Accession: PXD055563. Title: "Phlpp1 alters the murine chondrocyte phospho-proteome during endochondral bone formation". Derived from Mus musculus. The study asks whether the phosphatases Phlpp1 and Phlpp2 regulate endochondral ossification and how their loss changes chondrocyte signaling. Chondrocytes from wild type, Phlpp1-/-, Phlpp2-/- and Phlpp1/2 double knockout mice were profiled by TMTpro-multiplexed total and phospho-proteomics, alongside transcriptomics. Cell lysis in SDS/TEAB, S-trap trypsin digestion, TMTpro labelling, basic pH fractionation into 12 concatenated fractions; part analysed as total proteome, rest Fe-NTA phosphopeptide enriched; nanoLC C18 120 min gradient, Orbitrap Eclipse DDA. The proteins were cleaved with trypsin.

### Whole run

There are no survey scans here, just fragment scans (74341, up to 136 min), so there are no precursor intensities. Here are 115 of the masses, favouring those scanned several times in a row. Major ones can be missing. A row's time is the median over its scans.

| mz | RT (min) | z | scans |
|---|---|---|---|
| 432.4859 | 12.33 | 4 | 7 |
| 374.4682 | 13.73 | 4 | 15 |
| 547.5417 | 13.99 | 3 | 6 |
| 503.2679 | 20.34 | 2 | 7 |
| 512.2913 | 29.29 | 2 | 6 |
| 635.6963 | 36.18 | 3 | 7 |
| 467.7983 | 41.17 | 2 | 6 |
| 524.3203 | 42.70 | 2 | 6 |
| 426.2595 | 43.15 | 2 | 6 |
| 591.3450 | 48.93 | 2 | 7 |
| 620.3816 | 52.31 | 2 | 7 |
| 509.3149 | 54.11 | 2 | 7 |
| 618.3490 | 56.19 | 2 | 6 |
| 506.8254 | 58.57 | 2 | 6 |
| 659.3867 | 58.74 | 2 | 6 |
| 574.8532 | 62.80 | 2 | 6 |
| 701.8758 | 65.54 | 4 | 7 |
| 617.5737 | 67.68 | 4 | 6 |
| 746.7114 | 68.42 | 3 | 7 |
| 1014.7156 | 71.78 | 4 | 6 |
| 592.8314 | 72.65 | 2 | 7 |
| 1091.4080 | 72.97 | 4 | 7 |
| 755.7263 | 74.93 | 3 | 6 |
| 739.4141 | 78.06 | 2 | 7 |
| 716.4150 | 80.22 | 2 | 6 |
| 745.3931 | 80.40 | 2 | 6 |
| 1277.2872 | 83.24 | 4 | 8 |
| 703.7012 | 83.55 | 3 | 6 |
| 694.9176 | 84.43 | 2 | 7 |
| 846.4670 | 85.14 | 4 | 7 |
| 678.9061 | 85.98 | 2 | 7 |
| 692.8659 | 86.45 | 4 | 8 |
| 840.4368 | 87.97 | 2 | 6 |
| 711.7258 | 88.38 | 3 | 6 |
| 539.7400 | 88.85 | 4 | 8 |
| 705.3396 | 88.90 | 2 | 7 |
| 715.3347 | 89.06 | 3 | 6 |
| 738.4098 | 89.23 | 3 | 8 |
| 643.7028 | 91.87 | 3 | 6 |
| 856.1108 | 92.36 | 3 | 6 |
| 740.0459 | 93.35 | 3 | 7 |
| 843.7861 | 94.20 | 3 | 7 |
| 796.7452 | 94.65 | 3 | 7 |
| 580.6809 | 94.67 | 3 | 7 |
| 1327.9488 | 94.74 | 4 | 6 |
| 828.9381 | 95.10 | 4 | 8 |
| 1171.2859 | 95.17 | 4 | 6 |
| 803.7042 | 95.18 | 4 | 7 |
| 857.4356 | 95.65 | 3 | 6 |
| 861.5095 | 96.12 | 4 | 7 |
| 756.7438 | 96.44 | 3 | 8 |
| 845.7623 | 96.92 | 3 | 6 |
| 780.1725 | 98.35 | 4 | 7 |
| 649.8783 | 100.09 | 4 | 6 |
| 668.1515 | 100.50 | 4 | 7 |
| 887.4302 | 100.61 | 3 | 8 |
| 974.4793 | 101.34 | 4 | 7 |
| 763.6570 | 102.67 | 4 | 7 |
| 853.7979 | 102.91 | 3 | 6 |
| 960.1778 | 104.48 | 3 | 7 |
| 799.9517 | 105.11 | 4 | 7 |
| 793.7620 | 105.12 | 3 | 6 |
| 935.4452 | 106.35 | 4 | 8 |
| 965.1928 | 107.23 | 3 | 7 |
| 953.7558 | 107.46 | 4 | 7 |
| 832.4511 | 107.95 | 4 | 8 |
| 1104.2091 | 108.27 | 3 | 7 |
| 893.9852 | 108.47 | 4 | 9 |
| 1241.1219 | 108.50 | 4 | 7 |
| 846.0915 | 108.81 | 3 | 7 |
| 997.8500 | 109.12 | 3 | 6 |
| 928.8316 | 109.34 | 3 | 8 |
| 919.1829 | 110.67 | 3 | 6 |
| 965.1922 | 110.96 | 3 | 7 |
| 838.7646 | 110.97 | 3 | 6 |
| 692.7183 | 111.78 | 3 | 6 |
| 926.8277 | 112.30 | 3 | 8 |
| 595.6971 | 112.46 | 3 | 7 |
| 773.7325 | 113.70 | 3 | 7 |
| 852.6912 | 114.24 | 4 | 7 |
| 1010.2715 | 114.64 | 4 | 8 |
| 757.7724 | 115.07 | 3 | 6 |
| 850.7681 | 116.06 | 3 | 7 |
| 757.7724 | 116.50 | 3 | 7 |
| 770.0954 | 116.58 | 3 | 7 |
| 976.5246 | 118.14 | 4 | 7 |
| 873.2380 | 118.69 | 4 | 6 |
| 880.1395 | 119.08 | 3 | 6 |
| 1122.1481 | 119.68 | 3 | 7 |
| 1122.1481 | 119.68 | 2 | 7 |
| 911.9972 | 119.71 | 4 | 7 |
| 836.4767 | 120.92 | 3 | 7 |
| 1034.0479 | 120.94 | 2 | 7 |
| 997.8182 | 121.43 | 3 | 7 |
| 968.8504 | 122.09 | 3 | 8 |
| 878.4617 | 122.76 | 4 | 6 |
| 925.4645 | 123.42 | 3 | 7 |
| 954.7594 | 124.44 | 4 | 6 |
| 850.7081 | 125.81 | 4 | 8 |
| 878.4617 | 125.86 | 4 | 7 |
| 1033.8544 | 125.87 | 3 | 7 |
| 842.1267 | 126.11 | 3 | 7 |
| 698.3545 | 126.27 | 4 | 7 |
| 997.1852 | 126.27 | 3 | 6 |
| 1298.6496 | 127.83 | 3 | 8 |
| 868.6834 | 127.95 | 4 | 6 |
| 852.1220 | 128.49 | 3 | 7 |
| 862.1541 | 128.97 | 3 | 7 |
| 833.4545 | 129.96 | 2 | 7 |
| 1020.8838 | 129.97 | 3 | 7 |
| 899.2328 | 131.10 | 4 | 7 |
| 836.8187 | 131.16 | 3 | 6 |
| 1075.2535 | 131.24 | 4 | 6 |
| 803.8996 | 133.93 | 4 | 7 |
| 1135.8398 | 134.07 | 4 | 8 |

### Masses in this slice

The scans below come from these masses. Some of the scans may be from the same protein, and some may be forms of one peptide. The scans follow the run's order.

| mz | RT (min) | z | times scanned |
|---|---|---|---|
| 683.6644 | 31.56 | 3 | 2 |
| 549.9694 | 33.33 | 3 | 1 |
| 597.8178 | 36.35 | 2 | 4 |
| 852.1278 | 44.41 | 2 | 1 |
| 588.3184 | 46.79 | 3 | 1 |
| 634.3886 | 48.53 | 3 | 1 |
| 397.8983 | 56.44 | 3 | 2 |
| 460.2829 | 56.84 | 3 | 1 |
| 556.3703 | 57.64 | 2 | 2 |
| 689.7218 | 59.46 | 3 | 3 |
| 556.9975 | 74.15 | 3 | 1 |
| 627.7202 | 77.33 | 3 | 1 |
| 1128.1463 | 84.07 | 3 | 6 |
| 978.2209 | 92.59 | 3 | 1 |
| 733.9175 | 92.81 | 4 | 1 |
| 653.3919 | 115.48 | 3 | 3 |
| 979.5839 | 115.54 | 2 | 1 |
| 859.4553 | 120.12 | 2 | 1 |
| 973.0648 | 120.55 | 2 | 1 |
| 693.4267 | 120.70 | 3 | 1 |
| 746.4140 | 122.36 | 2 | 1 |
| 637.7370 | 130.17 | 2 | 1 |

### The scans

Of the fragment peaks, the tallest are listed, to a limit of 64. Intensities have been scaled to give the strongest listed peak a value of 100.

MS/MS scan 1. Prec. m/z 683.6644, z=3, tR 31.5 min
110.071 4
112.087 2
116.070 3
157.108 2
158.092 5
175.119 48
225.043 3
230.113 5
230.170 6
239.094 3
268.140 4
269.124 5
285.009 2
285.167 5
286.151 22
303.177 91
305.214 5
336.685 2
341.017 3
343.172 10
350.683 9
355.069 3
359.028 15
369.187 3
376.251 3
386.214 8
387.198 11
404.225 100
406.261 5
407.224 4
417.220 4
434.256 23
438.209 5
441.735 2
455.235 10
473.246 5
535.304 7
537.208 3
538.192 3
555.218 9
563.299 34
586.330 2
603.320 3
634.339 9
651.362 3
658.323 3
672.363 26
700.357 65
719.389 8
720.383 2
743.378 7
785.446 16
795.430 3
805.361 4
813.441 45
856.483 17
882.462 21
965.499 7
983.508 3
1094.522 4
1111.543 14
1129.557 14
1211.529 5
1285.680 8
Candidates, best first:
#1 [+304.2071]-ATSSSSSSSGVGM[+15.9949]SVGQGR [90%]
Source protein: Lamin-B2 (Lmnb2, P21619)
Assigned peaks: 112.087 [imm. R-NH3]; 157.108 [y1-H2O+]; 158.092 [y1-NH3+]; 175.119 [y1+]; 305.214 [cleaved tag]; 343.172 [y3-NH3+]; 376.251 [b1+]; 417.220 [y4+]; 603.320 [y6+]; 651.362 [b4+]; 720.383 [b5-H2O+]; 743.378 [y8-CH4SO+]

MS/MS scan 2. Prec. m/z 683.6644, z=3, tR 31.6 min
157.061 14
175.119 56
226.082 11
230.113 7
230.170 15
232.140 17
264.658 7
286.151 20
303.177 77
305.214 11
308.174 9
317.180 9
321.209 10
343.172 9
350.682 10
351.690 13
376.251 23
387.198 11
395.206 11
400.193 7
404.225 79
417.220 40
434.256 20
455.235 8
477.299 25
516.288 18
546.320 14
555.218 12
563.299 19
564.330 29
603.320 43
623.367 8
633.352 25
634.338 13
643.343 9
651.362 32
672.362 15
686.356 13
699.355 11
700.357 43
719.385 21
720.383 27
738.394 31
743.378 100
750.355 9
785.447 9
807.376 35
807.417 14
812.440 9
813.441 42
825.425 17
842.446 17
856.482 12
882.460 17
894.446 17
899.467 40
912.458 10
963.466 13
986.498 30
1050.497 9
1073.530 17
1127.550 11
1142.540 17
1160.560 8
The same precursor as scan 1 and at about the same time. The peaks in common include that scan's b1+, b4+, y1+, y4+ and y6+.
Candidates, best first:
#1 [+304.2071]-ATSSSSSSSGVGM[+15.9949]SVGQGR [99%]
Source protein: Lamin-B2 (Lmnb2, P21619)
Assigned peaks: 175.119 [y1+]; 232.140 [y2+]; 305.214 [cleaved tag]; 343.172 [y3-NH3+]; 376.251 [b1+]; 400.193 [y4-NH3+]; 417.220 [y4+]; 477.299 [b2+]; 516.288 [y5+]; 546.320 [b3-H2O+]; 564.330 [b3+]; 603.320 [y6+]; 623.367 [a4+]; 633.352 [b4-H2O+]; 651.362 [b4+]; 686.356 [y7-CH4SO+]; 720.383 [b5-H2O+]; 738.394 [b5+]; 743.378 [y8-CH4SO+]; 750.355 [y7+]; 807.376 [y8+]; 807.417 [b6-H2O+]; 825.425 [b6+]; 842.446 [y9-CH4SO+]; 894.446 [b7-H2O+]; 899.467 [y10-CH4SO+]; 912.458 [b7+]; 963.466 [y10+]; 986.498 [y11-CH4SO+]; 1050.497 [y11+]; 1073.530 [y12-CH4SO+]; 1160.560 [y13-CH4SO+]

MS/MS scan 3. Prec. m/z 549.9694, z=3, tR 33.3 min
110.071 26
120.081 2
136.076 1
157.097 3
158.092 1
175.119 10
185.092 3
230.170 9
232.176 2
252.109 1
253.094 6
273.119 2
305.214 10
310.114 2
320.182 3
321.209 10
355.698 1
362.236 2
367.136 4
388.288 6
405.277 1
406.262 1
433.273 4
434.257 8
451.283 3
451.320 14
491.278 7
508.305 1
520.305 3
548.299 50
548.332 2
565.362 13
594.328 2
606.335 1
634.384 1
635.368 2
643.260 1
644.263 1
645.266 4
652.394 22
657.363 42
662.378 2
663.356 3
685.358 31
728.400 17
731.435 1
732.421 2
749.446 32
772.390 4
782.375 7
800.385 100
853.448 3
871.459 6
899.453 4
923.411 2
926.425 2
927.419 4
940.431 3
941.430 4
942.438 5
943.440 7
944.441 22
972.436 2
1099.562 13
Candidates, best first:
#1 [+304.2071]-EGGHDVPSNK[+304.2071] [99%]
Source protein: F-box-like/WD repeat-containing protein TBL1X (Tbl1x, Q9QXE7)
Assigned peaks: 110.071 [imm. H]; 157.097 [internal PS-CO]; 185.092 [internal PS]; 252.109 [internal GGH]; 253.094 [internal HD]; 305.214 [cleaved tag]; 310.114 [internal GHD]; 367.136 [internal GGHD]; 406.262 [a1+]; 434.257 [b1+]; 451.320 [y1+]; 491.278 [b2+]; 520.305 [a3+]; 548.299 [b3+]; 548.332 [y2-NH3+]; 565.362 [y2+]; 634.384 [y3-H2O+]; 635.368 [y3-NH3+]; 652.394 [y3+]; 657.363 [a4+]; 685.358 [b4+]; 731.435 [y4-H2O+]; 732.421 [y4-NH3+]; 749.446 [y4+]; 772.390 [a5+]; 782.375 [b5-H2O+]; 800.385 [b5+]; 871.459 [a6+]; 899.453 [b6+]

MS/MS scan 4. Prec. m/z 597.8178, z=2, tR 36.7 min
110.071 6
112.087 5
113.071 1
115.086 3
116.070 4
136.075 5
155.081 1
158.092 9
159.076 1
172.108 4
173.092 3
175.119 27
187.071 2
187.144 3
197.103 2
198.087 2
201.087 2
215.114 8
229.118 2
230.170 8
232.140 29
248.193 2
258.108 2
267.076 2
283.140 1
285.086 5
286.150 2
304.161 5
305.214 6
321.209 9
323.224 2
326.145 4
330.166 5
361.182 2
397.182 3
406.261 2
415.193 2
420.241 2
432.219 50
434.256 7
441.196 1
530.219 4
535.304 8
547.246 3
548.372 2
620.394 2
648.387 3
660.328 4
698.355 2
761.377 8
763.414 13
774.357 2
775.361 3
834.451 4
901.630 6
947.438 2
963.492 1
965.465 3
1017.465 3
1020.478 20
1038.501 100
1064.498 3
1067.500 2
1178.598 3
Candidates, best first:
#1 [+304.2071]-ETIDAEGR [99%]
Source protein: GDH/6PGL endoplasmic bifunctional protein (H6pd, Q8CFX1)
Assigned peaks: 112.087 [imm. R-NH3]; 158.092 [y1-NH3+]; 159.076 [internal DA-CO]; 173.092 [internal AE-CO]; 175.119 [y1+]; 187.071 [internal DA]; 201.087 [internal AE]; 215.114 [y2-NH3+]; 229.118 [internal ID]; 232.140 [y2+]; 258.108 [internal AEG]; 305.214 [cleaved tag]; 330.166 [internal TID]; 361.182 [y3+]; 406.261 [a1+]; 415.193 [y4-NH3+]; 432.219 [y4+]; 434.256 [b1+]; 530.219 [y5-NH3+]; 535.304 [b2+]; 547.246 [y5+]; 620.394 [a3+]; 648.387 [b3+]; 660.328 [y6+]; 761.377 [y7+]; 763.414 [b4+]; 834.451 [b5+]; 963.492 [b6+]

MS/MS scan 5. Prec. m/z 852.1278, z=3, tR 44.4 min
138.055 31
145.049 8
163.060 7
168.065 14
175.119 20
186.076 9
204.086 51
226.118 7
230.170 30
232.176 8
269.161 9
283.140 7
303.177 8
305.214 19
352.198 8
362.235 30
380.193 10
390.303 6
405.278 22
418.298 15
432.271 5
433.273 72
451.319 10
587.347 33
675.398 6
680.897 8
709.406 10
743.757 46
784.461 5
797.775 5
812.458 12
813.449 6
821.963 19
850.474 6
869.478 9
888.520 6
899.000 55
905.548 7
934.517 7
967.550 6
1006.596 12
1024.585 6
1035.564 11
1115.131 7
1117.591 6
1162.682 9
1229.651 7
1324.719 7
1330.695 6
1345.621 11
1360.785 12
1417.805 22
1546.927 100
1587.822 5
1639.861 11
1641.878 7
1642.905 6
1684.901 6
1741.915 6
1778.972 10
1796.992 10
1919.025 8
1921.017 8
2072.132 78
Candidates, best first: no confident match

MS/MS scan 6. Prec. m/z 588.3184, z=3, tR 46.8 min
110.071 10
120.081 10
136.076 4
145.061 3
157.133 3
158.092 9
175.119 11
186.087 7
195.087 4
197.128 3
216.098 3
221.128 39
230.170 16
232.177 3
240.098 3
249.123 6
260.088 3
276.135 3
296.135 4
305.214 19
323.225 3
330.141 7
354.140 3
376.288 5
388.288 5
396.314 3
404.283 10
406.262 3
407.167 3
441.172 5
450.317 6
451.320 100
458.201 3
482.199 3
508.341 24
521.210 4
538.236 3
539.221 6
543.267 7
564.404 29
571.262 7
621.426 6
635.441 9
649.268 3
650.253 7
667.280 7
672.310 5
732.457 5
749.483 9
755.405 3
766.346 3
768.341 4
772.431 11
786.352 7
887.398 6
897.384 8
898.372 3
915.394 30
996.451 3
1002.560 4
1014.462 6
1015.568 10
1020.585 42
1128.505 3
Candidates, best first:
#1 TFQGHTNEVNAIK[+304.2071] [99%]
Source protein: F-box-like/WD repeat-containing protein TBL1X (Tbl1x, Q9QXE7) (or a close relative)
Assigned peaks: 110.071 [imm. H]; 120.081 [imm. F]; 158.092 [internal QG-CO]; 186.087 [internal QG]; 195.087 [internal GH]; 216.098 [internal TN]; 221.128 [a2+]; 249.123 [b2+]; 276.135 [internal FQ]; 296.135 [internal GHT]; 305.214 [cleaved tag]; 451.320 [y1+]; 458.201 [b8++]; 482.199 [internal HTNE]; 543.267 [a5+]; 564.404 [y2+]; 571.262 [b5+]; 635.441 [y3+]; 672.310 [b6+]; 732.457 [y4-NH3+]; 749.483 [y4+]; 768.341 [b7-H2O+]; 786.352 [b7+]; 887.398 [a8+]; 897.384 [b8-H2O+]; 898.372 [b8-NH3+]; 915.394 [b8+]; 996.451 [b9-H2O+]; 1014.462 [b9+]; 1128.505 [b10+]

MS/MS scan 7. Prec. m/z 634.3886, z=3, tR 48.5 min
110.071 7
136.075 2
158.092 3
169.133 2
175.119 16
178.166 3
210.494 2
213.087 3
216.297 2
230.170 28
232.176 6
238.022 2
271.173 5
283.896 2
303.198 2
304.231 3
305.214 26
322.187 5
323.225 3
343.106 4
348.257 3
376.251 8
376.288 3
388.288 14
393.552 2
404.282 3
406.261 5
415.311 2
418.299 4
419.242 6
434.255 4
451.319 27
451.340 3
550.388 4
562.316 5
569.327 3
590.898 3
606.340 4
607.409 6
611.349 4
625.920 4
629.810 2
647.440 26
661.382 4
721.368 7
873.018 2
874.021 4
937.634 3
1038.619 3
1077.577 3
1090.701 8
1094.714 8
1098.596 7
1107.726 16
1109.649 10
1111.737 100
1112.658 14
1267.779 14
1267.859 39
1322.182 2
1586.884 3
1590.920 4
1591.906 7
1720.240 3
Candidates, best first:
#1 [+304.2071]-ATEDTK[+304.2071]PVK[+304.2071] [90%]
Source protein: STAGA complex 65 subunit gamma (Supt7l, Q9CZV5)
Assigned peaks: 305.214 [cleaved tag]; 348.257 [a1+]; 376.251 [b1+]; 451.319 [y1+]; 550.388 [y2+]; 590.898 [y5++]; 606.340 [b3+]; 647.440 [y3+]; 721.368 [b4+]

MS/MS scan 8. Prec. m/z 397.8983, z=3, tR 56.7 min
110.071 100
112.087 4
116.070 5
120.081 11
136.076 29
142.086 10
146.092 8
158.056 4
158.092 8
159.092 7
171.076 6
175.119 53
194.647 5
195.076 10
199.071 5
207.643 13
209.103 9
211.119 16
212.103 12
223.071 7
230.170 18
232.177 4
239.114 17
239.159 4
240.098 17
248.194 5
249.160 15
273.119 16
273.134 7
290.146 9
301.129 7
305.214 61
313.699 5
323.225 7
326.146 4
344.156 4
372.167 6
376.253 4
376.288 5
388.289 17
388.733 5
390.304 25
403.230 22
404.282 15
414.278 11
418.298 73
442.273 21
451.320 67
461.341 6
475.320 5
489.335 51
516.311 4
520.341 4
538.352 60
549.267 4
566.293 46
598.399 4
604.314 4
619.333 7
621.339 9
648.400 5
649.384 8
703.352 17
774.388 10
Candidates, best first:
#1 [+304.2071]-LAHYIDR [85%]
#2 [+304.2071]-IAHYLDR [15%]
I/L variants: identical fragment masses.
Source protein: Lamin-B2 (Lmnb2, P21619) (or a close relative)
Assigned peaks under the best match: 110.071 [imm. H]; 112.087 [imm. R-NH3]; 136.076 [imm. Y]; 158.092 [y1-NH3+]; 175.119 [y1+]; 209.103 [internal AH]; 273.119 [y2-NH3+]; 273.134 [internal HY-CO]; 290.146 [y2+]; 301.129 [internal HY]; 305.214 [cleaved tag]; 313.699 [b3++]; 372.167 [internal AHY]; 390.304 [a1+]; 403.230 [y3+]; 418.298 [b1+]; 461.341 [a2+]; 489.335 [b2+]; 549.267 [y4-NH3+]; 566.293 [y4+]; 598.399 [a3+]; 703.352 [y5+]; 774.388 [y6+]

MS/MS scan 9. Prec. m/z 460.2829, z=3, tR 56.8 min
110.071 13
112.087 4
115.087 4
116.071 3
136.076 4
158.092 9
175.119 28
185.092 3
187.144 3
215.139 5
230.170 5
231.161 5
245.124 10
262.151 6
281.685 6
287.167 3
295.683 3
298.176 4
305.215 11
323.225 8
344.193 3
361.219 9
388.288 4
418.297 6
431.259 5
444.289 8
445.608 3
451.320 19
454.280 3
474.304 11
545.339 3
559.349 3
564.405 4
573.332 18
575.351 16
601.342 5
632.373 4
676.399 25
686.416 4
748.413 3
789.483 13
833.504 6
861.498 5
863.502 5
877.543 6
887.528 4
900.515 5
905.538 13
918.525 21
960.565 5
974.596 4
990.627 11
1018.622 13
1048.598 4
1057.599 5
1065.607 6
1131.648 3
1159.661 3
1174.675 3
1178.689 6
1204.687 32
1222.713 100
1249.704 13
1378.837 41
Candidates, best first:
#1 [+304.2071]-REITTLVSR [99%]
Source protein: GDH/6PGL endoplasmic bifunctional protein (H6pd, Q8CFX1)
Assigned peaks: 112.087 [imm. R-NH3]; 158.092 [y1-NH3+]; 175.119 [y1+]; 231.161 [b1++]; 245.124 [y2-NH3+]; 262.151 [y2+]; 287.167 [b2-NH3++]; 295.683 [b2++]; 305.215 [cleaved tag]; 344.193 [y3-NH3+]; 361.219 [y3+]; 454.280 [p-H2O+++]; 474.304 [y4+]; 559.349 [b7++]; 573.332 [b2-NH3+]; 575.351 [y5+]; 676.399 [y6+]; 686.416 [b3-NH3+]; 789.483 [y7+]; 877.543 [a5+]; 887.528 [b5-H2O+]; 900.515 [y8-H2O+]; 905.538 [b5+]; 918.525 [y8+]; 990.627 [a6+]; 1018.622 [b6+]; 1378.837 [p+]

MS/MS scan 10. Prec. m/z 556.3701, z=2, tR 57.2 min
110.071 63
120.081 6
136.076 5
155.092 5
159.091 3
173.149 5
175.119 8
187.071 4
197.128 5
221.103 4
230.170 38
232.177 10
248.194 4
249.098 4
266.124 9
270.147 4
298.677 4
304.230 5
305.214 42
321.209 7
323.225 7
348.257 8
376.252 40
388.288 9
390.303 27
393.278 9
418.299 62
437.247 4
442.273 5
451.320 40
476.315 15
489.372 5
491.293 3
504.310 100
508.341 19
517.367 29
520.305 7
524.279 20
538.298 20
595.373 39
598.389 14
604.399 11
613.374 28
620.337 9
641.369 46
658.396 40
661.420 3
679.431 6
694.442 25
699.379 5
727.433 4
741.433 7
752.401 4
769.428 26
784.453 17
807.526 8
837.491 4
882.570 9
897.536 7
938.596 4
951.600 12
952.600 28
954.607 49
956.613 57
Candidates, best first: no peptide assigned
Seems to contain ions of: [+304.2071]-AQHQLGEFK[+304.2071] (3+), giving 451.320 [y1+]; 504.310 [b2+]; 598.389 [y2+]; 641.369 [b3+]; 727.433 [y3+]; 769.428 [b4+]; 784.453 [y4+]; 897.536 [y5+]

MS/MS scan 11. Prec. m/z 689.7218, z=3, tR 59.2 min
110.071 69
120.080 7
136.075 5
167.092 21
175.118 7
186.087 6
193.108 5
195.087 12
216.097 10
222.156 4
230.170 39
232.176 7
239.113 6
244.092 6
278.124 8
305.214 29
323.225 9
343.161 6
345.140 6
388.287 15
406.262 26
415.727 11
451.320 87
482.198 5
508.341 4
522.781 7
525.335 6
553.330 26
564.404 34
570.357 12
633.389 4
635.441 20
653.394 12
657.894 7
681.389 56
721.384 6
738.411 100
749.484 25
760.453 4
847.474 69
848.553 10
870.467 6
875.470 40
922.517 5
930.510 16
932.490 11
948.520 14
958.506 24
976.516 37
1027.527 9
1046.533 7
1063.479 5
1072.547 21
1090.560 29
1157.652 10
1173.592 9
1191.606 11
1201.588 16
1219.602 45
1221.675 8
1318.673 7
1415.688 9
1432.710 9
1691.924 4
Compared with scan 6, this peptide measures about 304.21 Da heavier. The peaks in common include scan 6's y1+, y2+, y3+ and y4+. Moved by the same mass: scan 6's b2+ to 553.330, b5+ to 875.470, b6+ to 976.516, b7+ to 1090.560, b8+ to 1219.602.
Candidates, best first:
#1 [+304.2071]-TFQGHTNEVNAIK[+304.2071] [99%]
Source protein: F-box-like/WD repeat-containing protein TBL1X (Tbl1x, Q9QXE7) (or a close relative)
Assigned peaks: 110.071 [imm. H]; 120.080 [imm. F]; 167.092 [internal GH-CO]; 186.087 [internal QG]; 195.087 [internal GH]; 216.097 [internal TN]; 239.113 [internal HT]; 244.092 [internal NE]; 305.214 [cleaved tag]; 343.161 [internal NEV]; 345.140 [internal TNE]; 406.262 [b1+]; 451.320 [y1+]; 482.198 [internal HTNE]; 525.335 [a2+]; 553.330 [b2+]; 564.404 [y2+]; 635.441 [y3+]; 653.394 [a3+]; 681.389 [b3+]; 721.384 [b4-NH3+]; 738.411 [b4+]; 749.484 [y4+]; 847.474 [a5+]; 848.553 [y5+]; 875.470 [b5+]; 948.520 [a6+]; 958.506 [b6-H2O+]; 976.516 [b6+]; 1072.547 [b7-H2O+]; 1090.560 [b7+]; 1191.606 [a8+]; 1201.588 [b8-H2O+]; 1219.602 [b8+]; 1318.673 [b9+]; 1415.688 [b10-NH3+]; 1432.710 [b10+]

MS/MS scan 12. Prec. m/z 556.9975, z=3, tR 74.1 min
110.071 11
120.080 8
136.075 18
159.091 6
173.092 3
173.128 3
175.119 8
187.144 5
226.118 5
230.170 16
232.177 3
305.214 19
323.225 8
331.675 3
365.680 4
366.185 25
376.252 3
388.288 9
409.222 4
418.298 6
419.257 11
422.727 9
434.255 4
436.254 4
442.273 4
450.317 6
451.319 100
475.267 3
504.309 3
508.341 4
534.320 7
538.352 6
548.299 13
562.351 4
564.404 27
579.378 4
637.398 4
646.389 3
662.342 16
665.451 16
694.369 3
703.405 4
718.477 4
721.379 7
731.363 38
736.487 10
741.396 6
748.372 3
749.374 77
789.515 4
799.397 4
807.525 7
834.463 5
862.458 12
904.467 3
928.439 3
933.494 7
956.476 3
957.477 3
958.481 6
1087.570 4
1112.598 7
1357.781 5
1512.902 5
Candidates, best first:
#1 [+304.2071]-NENSLAATLK[+304.2071] [99%]
Source protein: Vacuolar ATPase assembly integral membrane protein Vma21 (Vma21, Q78T54)
Assigned peaks: 173.092 [internal AT]; 305.214 [cleaved tag]; 419.257 [b1+]; 451.319 [y1+]; 548.299 [b2+]; 564.404 [y2+]; 662.342 [b3+]; 665.451 [y3+]; 718.477 [y4-H2O+]; 721.379 [a4+]; 731.363 [b4-H2O+]; 736.487 [y4+]; 749.374 [b4+]; 789.515 [y5-H2O+]; 807.525 [y5+]; 834.463 [a5+]; 862.458 [b5+]; 933.494 [b6+]; 1087.570 [b8-H2O+]

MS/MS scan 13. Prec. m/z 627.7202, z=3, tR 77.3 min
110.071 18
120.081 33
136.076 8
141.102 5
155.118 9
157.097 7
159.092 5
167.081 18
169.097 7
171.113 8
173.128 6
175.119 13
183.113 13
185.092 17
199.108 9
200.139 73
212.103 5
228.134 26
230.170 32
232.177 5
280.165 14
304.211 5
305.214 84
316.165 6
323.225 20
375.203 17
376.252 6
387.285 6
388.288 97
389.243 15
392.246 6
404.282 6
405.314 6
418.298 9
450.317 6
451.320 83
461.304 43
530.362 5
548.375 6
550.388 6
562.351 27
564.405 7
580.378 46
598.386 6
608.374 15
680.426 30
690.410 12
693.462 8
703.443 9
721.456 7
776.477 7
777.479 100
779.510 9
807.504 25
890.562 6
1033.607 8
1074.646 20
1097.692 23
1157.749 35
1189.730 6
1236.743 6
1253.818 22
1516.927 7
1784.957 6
Candidates, best first:
#1 NLFK[+304.2071]PSLPTQK[+304.2071] [99%]
Source protein: GDH/6PGL endoplasmic bifunctional protein (H6pd, Q8CFX1)
Assigned peaks: 120.081 [imm. F]; 200.139 [a2+]; 228.134 [b2+]; 305.214 [cleaved tag]; 375.203 [b3+]; 389.243 [y4++]; 451.320 [y1+]; 562.351 [y2-NH3+]; 680.426 [y3+]; 693.462 [internal LFK[+304.2071]]; 777.479 [y4+]; 779.510 [a4+]; 807.504 [b4+]; 890.562 [y5+]; 1074.646 [y7+]

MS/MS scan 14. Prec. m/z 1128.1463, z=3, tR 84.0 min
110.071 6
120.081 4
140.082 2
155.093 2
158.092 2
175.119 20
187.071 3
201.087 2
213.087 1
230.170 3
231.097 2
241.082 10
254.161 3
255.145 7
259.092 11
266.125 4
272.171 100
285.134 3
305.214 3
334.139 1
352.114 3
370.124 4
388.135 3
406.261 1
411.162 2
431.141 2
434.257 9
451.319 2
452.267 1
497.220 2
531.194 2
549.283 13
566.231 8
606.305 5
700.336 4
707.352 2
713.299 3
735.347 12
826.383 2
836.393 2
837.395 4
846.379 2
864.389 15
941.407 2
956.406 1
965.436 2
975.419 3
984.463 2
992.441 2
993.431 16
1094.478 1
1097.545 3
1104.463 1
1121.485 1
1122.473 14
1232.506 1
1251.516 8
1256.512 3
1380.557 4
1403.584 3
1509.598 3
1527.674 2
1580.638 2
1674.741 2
Candidates, best first:
#1 [+304.2071]-ENGEEEEEEEAEFGEEDLFHQQGDPR [90%]
Source protein: Lamin-B2 (Lmnb2, P21619)
Assigned peaks: 110.071 [imm. H]; 120.081 [imm. F]; 158.092 [y1-NH3+]; 175.119 [y1+]; 187.071 [internal GE]; 201.087 [internal EA]; 213.087 [internal DP]; 231.097 [internal EE-CO]; 241.082 [internal EE-H2O]; 254.161 [y2-H2O+]; 255.145 [y2-NH3+]; 259.092 [internal EE]; 266.125 [internal HQ]; 272.171 [y2+]; 285.134 [internal FH]; 305.214 [cleaved tag]; 334.139 [internal EFG]; 370.124 [internal EEE-H2O]; 388.135 [internal EEE]; 406.261 [a1+]; 431.141 [internal GEED]; 434.257 [b1+]; 700.336 [y6+]; 837.395 [y7+]; 846.379 [b5-NH3+]; 975.419 [b6-NH3+]; 984.463 [y8+]; 992.441 [b6+]; 993.431 [y17-H2O++]; 1097.545 [y9+]; 1104.463 [b7-NH3+]; 1121.485 [b7+]; 1122.473 [p-NH3+++]; 1251.516 [y21-H2O++]; 1380.557 [y23-H2O++]; 1527.674 [y13+]; 1674.741 [y14+]

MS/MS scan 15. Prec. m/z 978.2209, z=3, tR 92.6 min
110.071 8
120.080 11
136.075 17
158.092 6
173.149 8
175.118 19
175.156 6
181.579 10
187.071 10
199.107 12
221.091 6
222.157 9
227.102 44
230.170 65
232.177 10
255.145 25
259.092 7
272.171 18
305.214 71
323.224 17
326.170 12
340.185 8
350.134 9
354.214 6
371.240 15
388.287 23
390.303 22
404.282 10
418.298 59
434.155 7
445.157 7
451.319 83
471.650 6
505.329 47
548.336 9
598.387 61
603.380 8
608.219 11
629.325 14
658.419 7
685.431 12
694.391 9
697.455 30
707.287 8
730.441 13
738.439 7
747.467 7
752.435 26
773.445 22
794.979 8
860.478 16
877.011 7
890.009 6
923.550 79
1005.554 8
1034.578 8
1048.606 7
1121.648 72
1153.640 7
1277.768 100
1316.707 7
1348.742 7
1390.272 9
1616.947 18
Candidates, best first:
#1 [+304.2071]-LSPQK[+304.2071]DPEIYTEPEVFK[+304.2071] [99%]
Source protein: Prostacyclin synthase (Ptgis, O35074)
Assigned peaks: 120.080 [imm. F]; 136.075 [imm. Y]; 199.107 [internal PE-CO]; 227.102 [internal PE]; 305.214 [cleaved tag]; 326.170 [internal PEV]; 340.185 [internal PEI]; 390.303 [a1+]; 418.298 [b1+]; 451.319 [y1+]; 505.329 [b2+]; 548.336 [internal K[+304.2071]D]; 598.387 [y2+]; 658.419 [internal PQK[+304.2071]]; 697.455 [y3+]; 730.441 [b4+]; 752.435 [b8++]; 773.445 [internal PQK[+304.2071]D]; 923.550 [y5+]; 1005.554 [b12++]; 1034.578 [y6-H2O+]; 1153.640 [y7+]; 1277.768 [b6+]; 1316.707 [y8+]; 1616.947 [b9+]

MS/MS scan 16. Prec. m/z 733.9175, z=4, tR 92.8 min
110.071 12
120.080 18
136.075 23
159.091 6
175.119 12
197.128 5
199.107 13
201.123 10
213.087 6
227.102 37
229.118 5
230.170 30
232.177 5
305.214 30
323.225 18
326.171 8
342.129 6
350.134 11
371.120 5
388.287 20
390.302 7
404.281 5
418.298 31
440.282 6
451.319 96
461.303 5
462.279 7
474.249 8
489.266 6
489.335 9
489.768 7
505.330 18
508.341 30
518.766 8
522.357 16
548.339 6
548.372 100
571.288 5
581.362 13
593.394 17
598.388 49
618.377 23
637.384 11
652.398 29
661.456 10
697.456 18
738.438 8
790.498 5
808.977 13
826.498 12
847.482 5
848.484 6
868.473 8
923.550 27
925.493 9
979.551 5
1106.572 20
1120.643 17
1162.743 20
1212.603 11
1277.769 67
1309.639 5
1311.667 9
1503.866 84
Same neutral mass as scan 15, at another charge and at about the same time. Recurring here: scan 15's b1+, b2+, b6+, y1+, y2+, y3+ and y5+.
Candidates, best first:
#1 [+304.2071]-LSPQK[+304.2071]DPEIYTEPEVFK[+304.2071] [99%]
Source protein: Prostacyclin synthase (Ptgis, O35074)
Assigned peaks: 120.080 [imm. F]; 136.075 [imm. Y]; 199.107 [internal PE-CO]; 201.123 [internal EV-CO]; 213.087 [internal DP]; 227.102 [internal PE]; 229.118 [internal EV]; 305.214 [cleaved tag]; 326.171 [internal PEV]; 342.129 [internal DPE]; 390.302 [a1+]; 418.298 [b1+]; 451.319 [y1+]; 462.279 [y5++]; 505.330 [b2+]; 548.339 [internal K[+304.2071]D]; 581.362 [y2-NH3+]; 598.388 [y2+]; 697.456 [y3+]; 808.977 [b9++]; 826.498 [y4+]; 923.550 [y5+]; 1162.743 [b5+]; 1277.769 [b6+]; 1503.866 [b8+]

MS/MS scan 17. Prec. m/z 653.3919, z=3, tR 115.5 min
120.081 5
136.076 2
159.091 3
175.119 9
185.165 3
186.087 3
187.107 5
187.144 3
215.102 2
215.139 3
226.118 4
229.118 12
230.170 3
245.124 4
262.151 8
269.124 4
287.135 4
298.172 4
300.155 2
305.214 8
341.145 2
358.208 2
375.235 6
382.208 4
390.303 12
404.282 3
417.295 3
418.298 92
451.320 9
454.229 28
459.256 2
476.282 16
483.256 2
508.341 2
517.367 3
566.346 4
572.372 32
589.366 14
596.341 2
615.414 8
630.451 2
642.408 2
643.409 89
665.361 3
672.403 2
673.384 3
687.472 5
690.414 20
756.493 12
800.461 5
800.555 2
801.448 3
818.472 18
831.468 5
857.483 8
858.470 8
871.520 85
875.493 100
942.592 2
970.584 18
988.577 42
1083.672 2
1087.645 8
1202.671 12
Candidates, best first:
#1 [+304.2071]-LPGAIDVIGQTITISR [99%]
Source protein: Pre-mRNA 3'-end-processing factor FIP1 (Fip1l1, Q9D824)
Assigned peaks: 175.119 [y1+]; 186.087 [internal GQ]; 187.107 [internal DV-CO]; 187.144 [internal TI-CO]; 215.102 [internal DV]; 215.139 [internal TI]; 226.118 [internal PGA]; 229.118 [internal ID]; 245.124 [y2-NH3+]; 262.151 [y2+]; 269.124 [internal GQT-H2O]; 287.135 [internal GQT]; 300.155 [internal AID]; 305.214 [cleaved tag]; 358.208 [y3-NH3+]; 375.235 [y3+]; 390.303 [a1+]; 418.298 [b1+]; 454.229 [internal PGAID]; 459.256 [y4-NH3+]; 476.282 [y4+]; 572.372 [b3+]; 589.366 [y5+]; 615.414 [a4+]; 643.409 [b4+]; 672.403 [y6-H2O+]; 673.384 [y6-NH3+]; 690.414 [y6+]; 756.493 [b5+]; 800.461 [y7-H2O+]; 801.448 [y7-NH3+]; 818.472 [y7+]; 857.483 [y8-H2O+]; 858.470 [y8-NH3+]; 871.520 [b6+]; 875.493 [y8+]; 942.592 [a7+]; 970.584 [b7+]; 988.577 [y9+]; 1083.672 [b8+]; 1087.645 [y10+]; 1202.671 [y11+]

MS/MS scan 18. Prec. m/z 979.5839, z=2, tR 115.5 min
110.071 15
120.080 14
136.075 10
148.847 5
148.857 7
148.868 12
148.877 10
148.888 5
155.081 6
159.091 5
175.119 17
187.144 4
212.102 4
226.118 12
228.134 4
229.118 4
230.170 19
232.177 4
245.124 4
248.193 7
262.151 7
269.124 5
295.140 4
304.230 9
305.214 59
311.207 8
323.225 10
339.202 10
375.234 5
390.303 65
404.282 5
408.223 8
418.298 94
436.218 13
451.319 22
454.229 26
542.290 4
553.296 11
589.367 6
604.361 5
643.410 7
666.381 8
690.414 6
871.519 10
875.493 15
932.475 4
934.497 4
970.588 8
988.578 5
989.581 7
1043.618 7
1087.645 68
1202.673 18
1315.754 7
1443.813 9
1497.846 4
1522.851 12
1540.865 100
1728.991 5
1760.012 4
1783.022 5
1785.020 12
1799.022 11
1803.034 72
The same neutral mass as scan 17, at another charge and at about the same time. Recurring here: that scan's y2+, y3+, y5+, y6+, y8+, y9+, y10+ and y11+.
Candidates, best first:
#1 [+304.2071]-LPGAIDVIGQTITISR [99%]
Source protein: Pre-mRNA 3'-end-processing factor FIP1 (Fip1l1, Q9D824)
Assigned peaks: 155.081 [internal PG]; 175.119 [y1+]; 226.118 [internal PGA]; 229.118 [internal ID]; 245.124 [y2-NH3+]; 262.151 [y2+]; 305.214 [cleaved tag]; 339.202 [internal PGAI]; 375.234 [y3+]; 390.303 [a1+]; 418.298 [b1+]; 454.229 [internal PGAID]; 553.296 [internal PGAIDV]; 589.367 [y5+]; 643.410 [b4+]; 690.414 [y6+]; 871.519 [b6+]; 875.493 [y8+]; 970.588 [b7+]; 988.578 [y9+]; 1087.645 [y10+]; 1202.673 [y11+]; 1315.754 [y12+]; 1443.813 [y14+]; 1522.851 [y15-H2O+]; 1540.865 [y15+]

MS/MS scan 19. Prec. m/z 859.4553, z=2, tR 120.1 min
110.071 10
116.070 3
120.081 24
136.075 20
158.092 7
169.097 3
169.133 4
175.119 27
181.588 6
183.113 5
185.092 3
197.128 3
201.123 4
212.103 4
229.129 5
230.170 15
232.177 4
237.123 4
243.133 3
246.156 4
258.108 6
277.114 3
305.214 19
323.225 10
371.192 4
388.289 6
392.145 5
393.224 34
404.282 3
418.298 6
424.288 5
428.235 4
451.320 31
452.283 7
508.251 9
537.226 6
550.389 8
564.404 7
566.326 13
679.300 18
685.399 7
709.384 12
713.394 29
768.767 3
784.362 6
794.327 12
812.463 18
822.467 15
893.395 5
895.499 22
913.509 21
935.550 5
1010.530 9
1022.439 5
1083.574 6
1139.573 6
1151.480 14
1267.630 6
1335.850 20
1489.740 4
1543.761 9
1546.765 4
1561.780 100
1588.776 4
Candidates, best first: unknown
Seems to contain ions of: [+304.2071]-FQELIFEDFAR (2+), giving 175.119 [y1+]; 246.156 [y2+]; 393.224 [y3+]; 508.251 [y4+]; 709.384 [b3+]; 784.362 [y6+]; 822.467 [b4+]; 935.550 [b5+]; 1010.530 [y8+]; 1139.573 [y9+]; 1267.630 [y10+]

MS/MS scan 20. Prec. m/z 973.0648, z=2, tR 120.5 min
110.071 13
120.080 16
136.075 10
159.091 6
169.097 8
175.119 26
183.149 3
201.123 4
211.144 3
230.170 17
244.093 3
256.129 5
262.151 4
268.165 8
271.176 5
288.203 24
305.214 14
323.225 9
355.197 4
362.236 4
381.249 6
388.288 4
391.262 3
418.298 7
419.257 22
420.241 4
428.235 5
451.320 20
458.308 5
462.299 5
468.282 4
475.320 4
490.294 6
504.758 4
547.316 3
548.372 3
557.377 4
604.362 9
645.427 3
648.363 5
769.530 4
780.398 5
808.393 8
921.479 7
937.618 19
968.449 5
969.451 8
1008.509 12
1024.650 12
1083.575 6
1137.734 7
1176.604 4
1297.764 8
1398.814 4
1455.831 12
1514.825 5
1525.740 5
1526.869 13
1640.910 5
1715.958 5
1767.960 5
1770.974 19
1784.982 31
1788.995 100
Candidates, best first:
#1 [+304.2071]-NAGTC[+57.0215]LSPAVIVGLLR [99%]
Source protein: D-3-phosphoglycerate dehydrogenase (Phgdh, Q61753)
Assigned peaks: 175.119 [y1+]; 256.129 [internal SPA]; 268.165 [internal PAV]; 271.176 [y2-NH3+]; 288.203 [y2+]; 305.214 [cleaved tag]; 355.197 [internal SPAV]; 381.249 [internal PAVI]; 391.262 [a1+]; 419.257 [b1+]; 458.308 [y4+]; 462.299 [a2+]; 490.294 [b2+]; 547.316 [b3+]; 557.377 [y5+]; 648.363 [b4+]; 769.530 [y7+]; 780.398 [a5+]; 808.393 [b5+]; 921.479 [b6+]; 937.618 [y9+]; 1008.509 [b7+]; 1024.650 [y10+]; 1137.734 [y11+]; 1176.604 [b9+]; 1297.764 [y12+]; 1398.814 [y13+]; 1455.831 [y14+]; 1526.869 [y15+]; 1640.910 [b14-NH3+]

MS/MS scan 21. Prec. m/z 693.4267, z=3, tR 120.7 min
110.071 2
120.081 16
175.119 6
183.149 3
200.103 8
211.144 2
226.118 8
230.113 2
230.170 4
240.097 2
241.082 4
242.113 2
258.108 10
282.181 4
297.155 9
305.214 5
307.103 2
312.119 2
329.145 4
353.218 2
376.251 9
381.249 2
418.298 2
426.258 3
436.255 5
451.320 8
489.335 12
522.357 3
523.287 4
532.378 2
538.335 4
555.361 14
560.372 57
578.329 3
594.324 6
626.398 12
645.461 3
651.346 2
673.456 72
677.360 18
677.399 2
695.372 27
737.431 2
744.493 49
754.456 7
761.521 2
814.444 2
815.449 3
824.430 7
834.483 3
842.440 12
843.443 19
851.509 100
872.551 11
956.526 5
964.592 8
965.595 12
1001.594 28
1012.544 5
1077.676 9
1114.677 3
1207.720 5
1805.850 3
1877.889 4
Candidates, best first:
#1 [+304.2071]-ALALAQEILPQAPIAVR [99%]
Source protein: Enoyl-CoA hydratase domain-containing protein 2, mitochondrial (Echdc2, Q3TLP5)
Assigned peaks: 175.119 [y1+]; 183.149 [internal LP-CO]; 200.103 [internal AQ]; 211.144 [internal LP]; 226.118 [internal PQ]; 230.113 [internal QE-CO]; 240.097 [internal QE-H2O]; 258.108 [internal QE]; 282.181 [internal API]; 297.155 [internal PQA]; 305.214 [cleaved tag]; 329.145 [internal AQE]; 353.218 [internal APIA]; 376.251 [b1+]; 381.249 [internal PIAV]; 426.258 [y8++]; 489.335 [b2+]; 532.378 [a3+]; 538.335 [y5-NH3+]; 555.361 [y5+]; 560.372 [b3+]; 578.329 [internal PQAPIA]; 626.398 [y6+]; 645.461 [a4+]; 673.456 [b4+]; 737.431 [y7-NH3+]; 744.493 [b5+]; 754.456 [y7+]; 834.483 [y8-NH3+]; 851.509 [y8+]; 872.551 [b6+]; 964.592 [y9+]; 1001.594 [b7+]; 1077.676 [y10+]; 1114.677 [b8+]

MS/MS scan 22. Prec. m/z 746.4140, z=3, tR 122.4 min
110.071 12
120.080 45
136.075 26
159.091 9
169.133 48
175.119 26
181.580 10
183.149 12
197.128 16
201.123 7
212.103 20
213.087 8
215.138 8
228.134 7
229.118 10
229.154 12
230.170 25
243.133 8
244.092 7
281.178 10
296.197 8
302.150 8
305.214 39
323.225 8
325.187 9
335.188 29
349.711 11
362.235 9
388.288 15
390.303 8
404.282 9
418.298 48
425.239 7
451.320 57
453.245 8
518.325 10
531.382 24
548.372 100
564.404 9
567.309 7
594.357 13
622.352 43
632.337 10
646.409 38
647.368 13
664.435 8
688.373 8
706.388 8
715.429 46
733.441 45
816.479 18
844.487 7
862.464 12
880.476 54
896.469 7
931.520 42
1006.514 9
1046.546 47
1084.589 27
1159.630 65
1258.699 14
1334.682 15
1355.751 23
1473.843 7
Candidates, best first:
#1 [+304.2071]-ILDSM[+15.9949]PVLDSVLNETLR via the M+2 peak [99%]
Source protein: Prostacyclin synthase (Ptgis, O35074)
Assigned peaks: 175.119 [y1+]; 305.214 [cleaved tag]; 390.303 [a1+]; 418.298 [b1+]; 425.239 [internal PVLD]; 531.382 [b2+]; 632.337 [y5+]; 646.409 [b3+]; 715.429 [b4-H2O+]; 733.441 [b4+]; 816.479 [b5-CH4SO+]; 844.487 [y7+]; 862.464 [b5-H2O+]; 880.476 [b5+]; 931.520 [y8+]; 1046.546 [y9+]; 1159.630 [y10+]; 1258.699 [y11+]; 1355.751 [y12+]

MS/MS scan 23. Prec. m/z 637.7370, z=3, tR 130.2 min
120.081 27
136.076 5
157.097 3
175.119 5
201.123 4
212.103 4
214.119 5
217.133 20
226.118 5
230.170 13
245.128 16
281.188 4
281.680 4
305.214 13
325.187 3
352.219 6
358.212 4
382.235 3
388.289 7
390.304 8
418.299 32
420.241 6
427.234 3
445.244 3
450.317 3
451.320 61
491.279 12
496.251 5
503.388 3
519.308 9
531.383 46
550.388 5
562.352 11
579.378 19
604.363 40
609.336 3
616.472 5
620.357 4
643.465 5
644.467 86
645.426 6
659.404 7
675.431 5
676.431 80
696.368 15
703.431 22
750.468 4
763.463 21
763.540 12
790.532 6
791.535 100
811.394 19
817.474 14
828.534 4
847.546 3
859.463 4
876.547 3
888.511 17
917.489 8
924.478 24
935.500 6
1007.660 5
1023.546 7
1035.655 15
Candidates, best first:
#1 [+304.2071]-LLLFPFLSPQK[+304.2071] [99%]
Source protein: Prostacyclin synthase (Ptgis, O35074)
Assigned peaks: 120.081 [imm. F]; 201.123 [internal LS]; 217.133 [internal FP-CO]; 226.118 [internal PQ]; 245.128 [internal FP]; 281.680 [y2-NH3++]; 305.214 [cleaved tag]; 358.212 [internal LFP]; 382.235 [y4++]; 390.304 [a1+]; 418.299 [b1+]; 445.244 [internal PFLS]; 451.320 [y1+]; 503.388 [a2+]; 531.383 [b2+]; 562.352 [y2-NH3+]; 579.378 [y2+]; 616.472 [a3+]; 644.467 [b3+]; 659.404 [y3-NH3+]; 676.431 [y3+]; 763.463 [y4+]; 763.540 [a4+]; 791.535 [b4+]; 876.547 [y5+]; 1007.660 [a6+]; 1035.655 [b6+]
Probable second peptide in the scan: [+304.2071]-DALVNAVIDSLSAYR (3+), giving 175.119 [y1+]; 491.279 [b2+]; 496.251 [y4+]; 604.363 [b3+]; 609.336 [y5+]; 696.368 [y6+]; 703.431 [b4+]; 811.394 [y7+]; 817.474 [b5+]; 888.511 [b6+]; 924.478 [y8+]; 1023.546 [y9+]

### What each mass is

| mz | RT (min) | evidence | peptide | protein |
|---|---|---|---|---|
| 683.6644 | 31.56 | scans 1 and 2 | [+304.2071]-ATSSSSSSSGVGM[+15.9949]SVGQGR | Lmnb2 |
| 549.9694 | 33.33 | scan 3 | [+304.2071]-EGGHDVPSNK[+304.2071] | Tbl1x |
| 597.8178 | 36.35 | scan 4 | [+304.2071]-ETIDAEGR | H6pd |
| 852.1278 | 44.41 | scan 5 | unlabelled | - |
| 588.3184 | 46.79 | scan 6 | TFQGHTNEVNAIK[+304.2071] | Tbl1x (or a close relative) |
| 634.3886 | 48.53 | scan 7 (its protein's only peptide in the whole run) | [+304.2071]-ATEDTK[+304.2071]PVK[+304.2071] | Supt7l (rests on one peptide) |
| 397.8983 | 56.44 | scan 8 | [+304.2071]-LAHYIDR | Lmnb2 (or a close relative) |
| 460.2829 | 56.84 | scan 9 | [+304.2071]-REITTLVSR | H6pd |
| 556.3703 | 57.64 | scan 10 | unlabelled | - |
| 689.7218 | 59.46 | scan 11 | [+304.2071]-TFQGHTNEVNAIK[+304.2071] | Tbl1x (or a close relative) |
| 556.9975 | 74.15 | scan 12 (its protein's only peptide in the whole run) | [+304.2071]-NENSLAATLK[+304.2071] | Vma21 (rests on one peptide) |
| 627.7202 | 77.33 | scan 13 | NLFK[+304.2071]PSLPTQK[+304.2071] | H6pd |
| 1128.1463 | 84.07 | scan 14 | [+304.2071]-ENGEEEEEEEAEFGEEDLFHQQGDPR | Lmnb2 |
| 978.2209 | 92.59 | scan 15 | [+304.2071]-LSPQK[+304.2071]DPEIYTEPEVFK[+304.2071] | Ptgis |
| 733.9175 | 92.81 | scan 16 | [+304.2071]-LSPQK[+304.2071]DPEIYTEPEVFK[+304.2071] | Ptgis |
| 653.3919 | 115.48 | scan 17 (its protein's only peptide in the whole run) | [+304.2071]-LPGAIDVIGQTITISR | Fip1l1 (rests on one peptide) |
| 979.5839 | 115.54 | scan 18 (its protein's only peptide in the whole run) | [+304.2071]-LPGAIDVIGQTITISR | Fip1l1 (rests on one peptide) |
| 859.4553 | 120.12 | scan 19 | unlabelled | - |
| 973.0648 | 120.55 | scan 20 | [+304.2071]-NAGTC[+57.0215]LSPAVIVGLLR | Phgdh |
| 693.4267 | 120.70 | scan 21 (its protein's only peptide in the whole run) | [+304.2071]-ALALAQEILPQAPIAVR | Echdc2 (rests on one peptide) |
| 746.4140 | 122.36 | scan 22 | [+304.2071]-ILDSM[+15.9949]PVLDSVLNETLR via the M+2 peak | Ptgis |
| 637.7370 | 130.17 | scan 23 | [+304.2071]-LLLFPFLSPQK[+304.2071] | Ptgis |

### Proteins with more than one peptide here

- Scans 1, 2, 8 and 14: 3 peptides of Lamin-B2 (Lmnb2, P21619). These scans cover residues 35-41, 395-413 and 562-587 of its 596 residues. 1 of the peptides could also come from a close relative.
- Scans 3, 6 and 11: 2 peptides of F-box-like/WD repeat-containing protein TBL1X (Tbl1x, Q9QXE7). These scans cover residues 230-239 and 357-369 of its 527 residues. 1 of the peptides could also come from a close relative.
- Scans 4, 9 and 13: 3 peptides of GDH/6PGL endoplasmic bifunctional protein (H6pd, Q8CFX1). These scans cover residues 240-247, 414-424 and 750-758 of its 789 residues.
- Scans 15, 16, 22 and 23: 3 peptides of Prostacyclin synthase (Ptgis, O35074). These scans cover residues 335-351 and 384-406 of its 501 residues.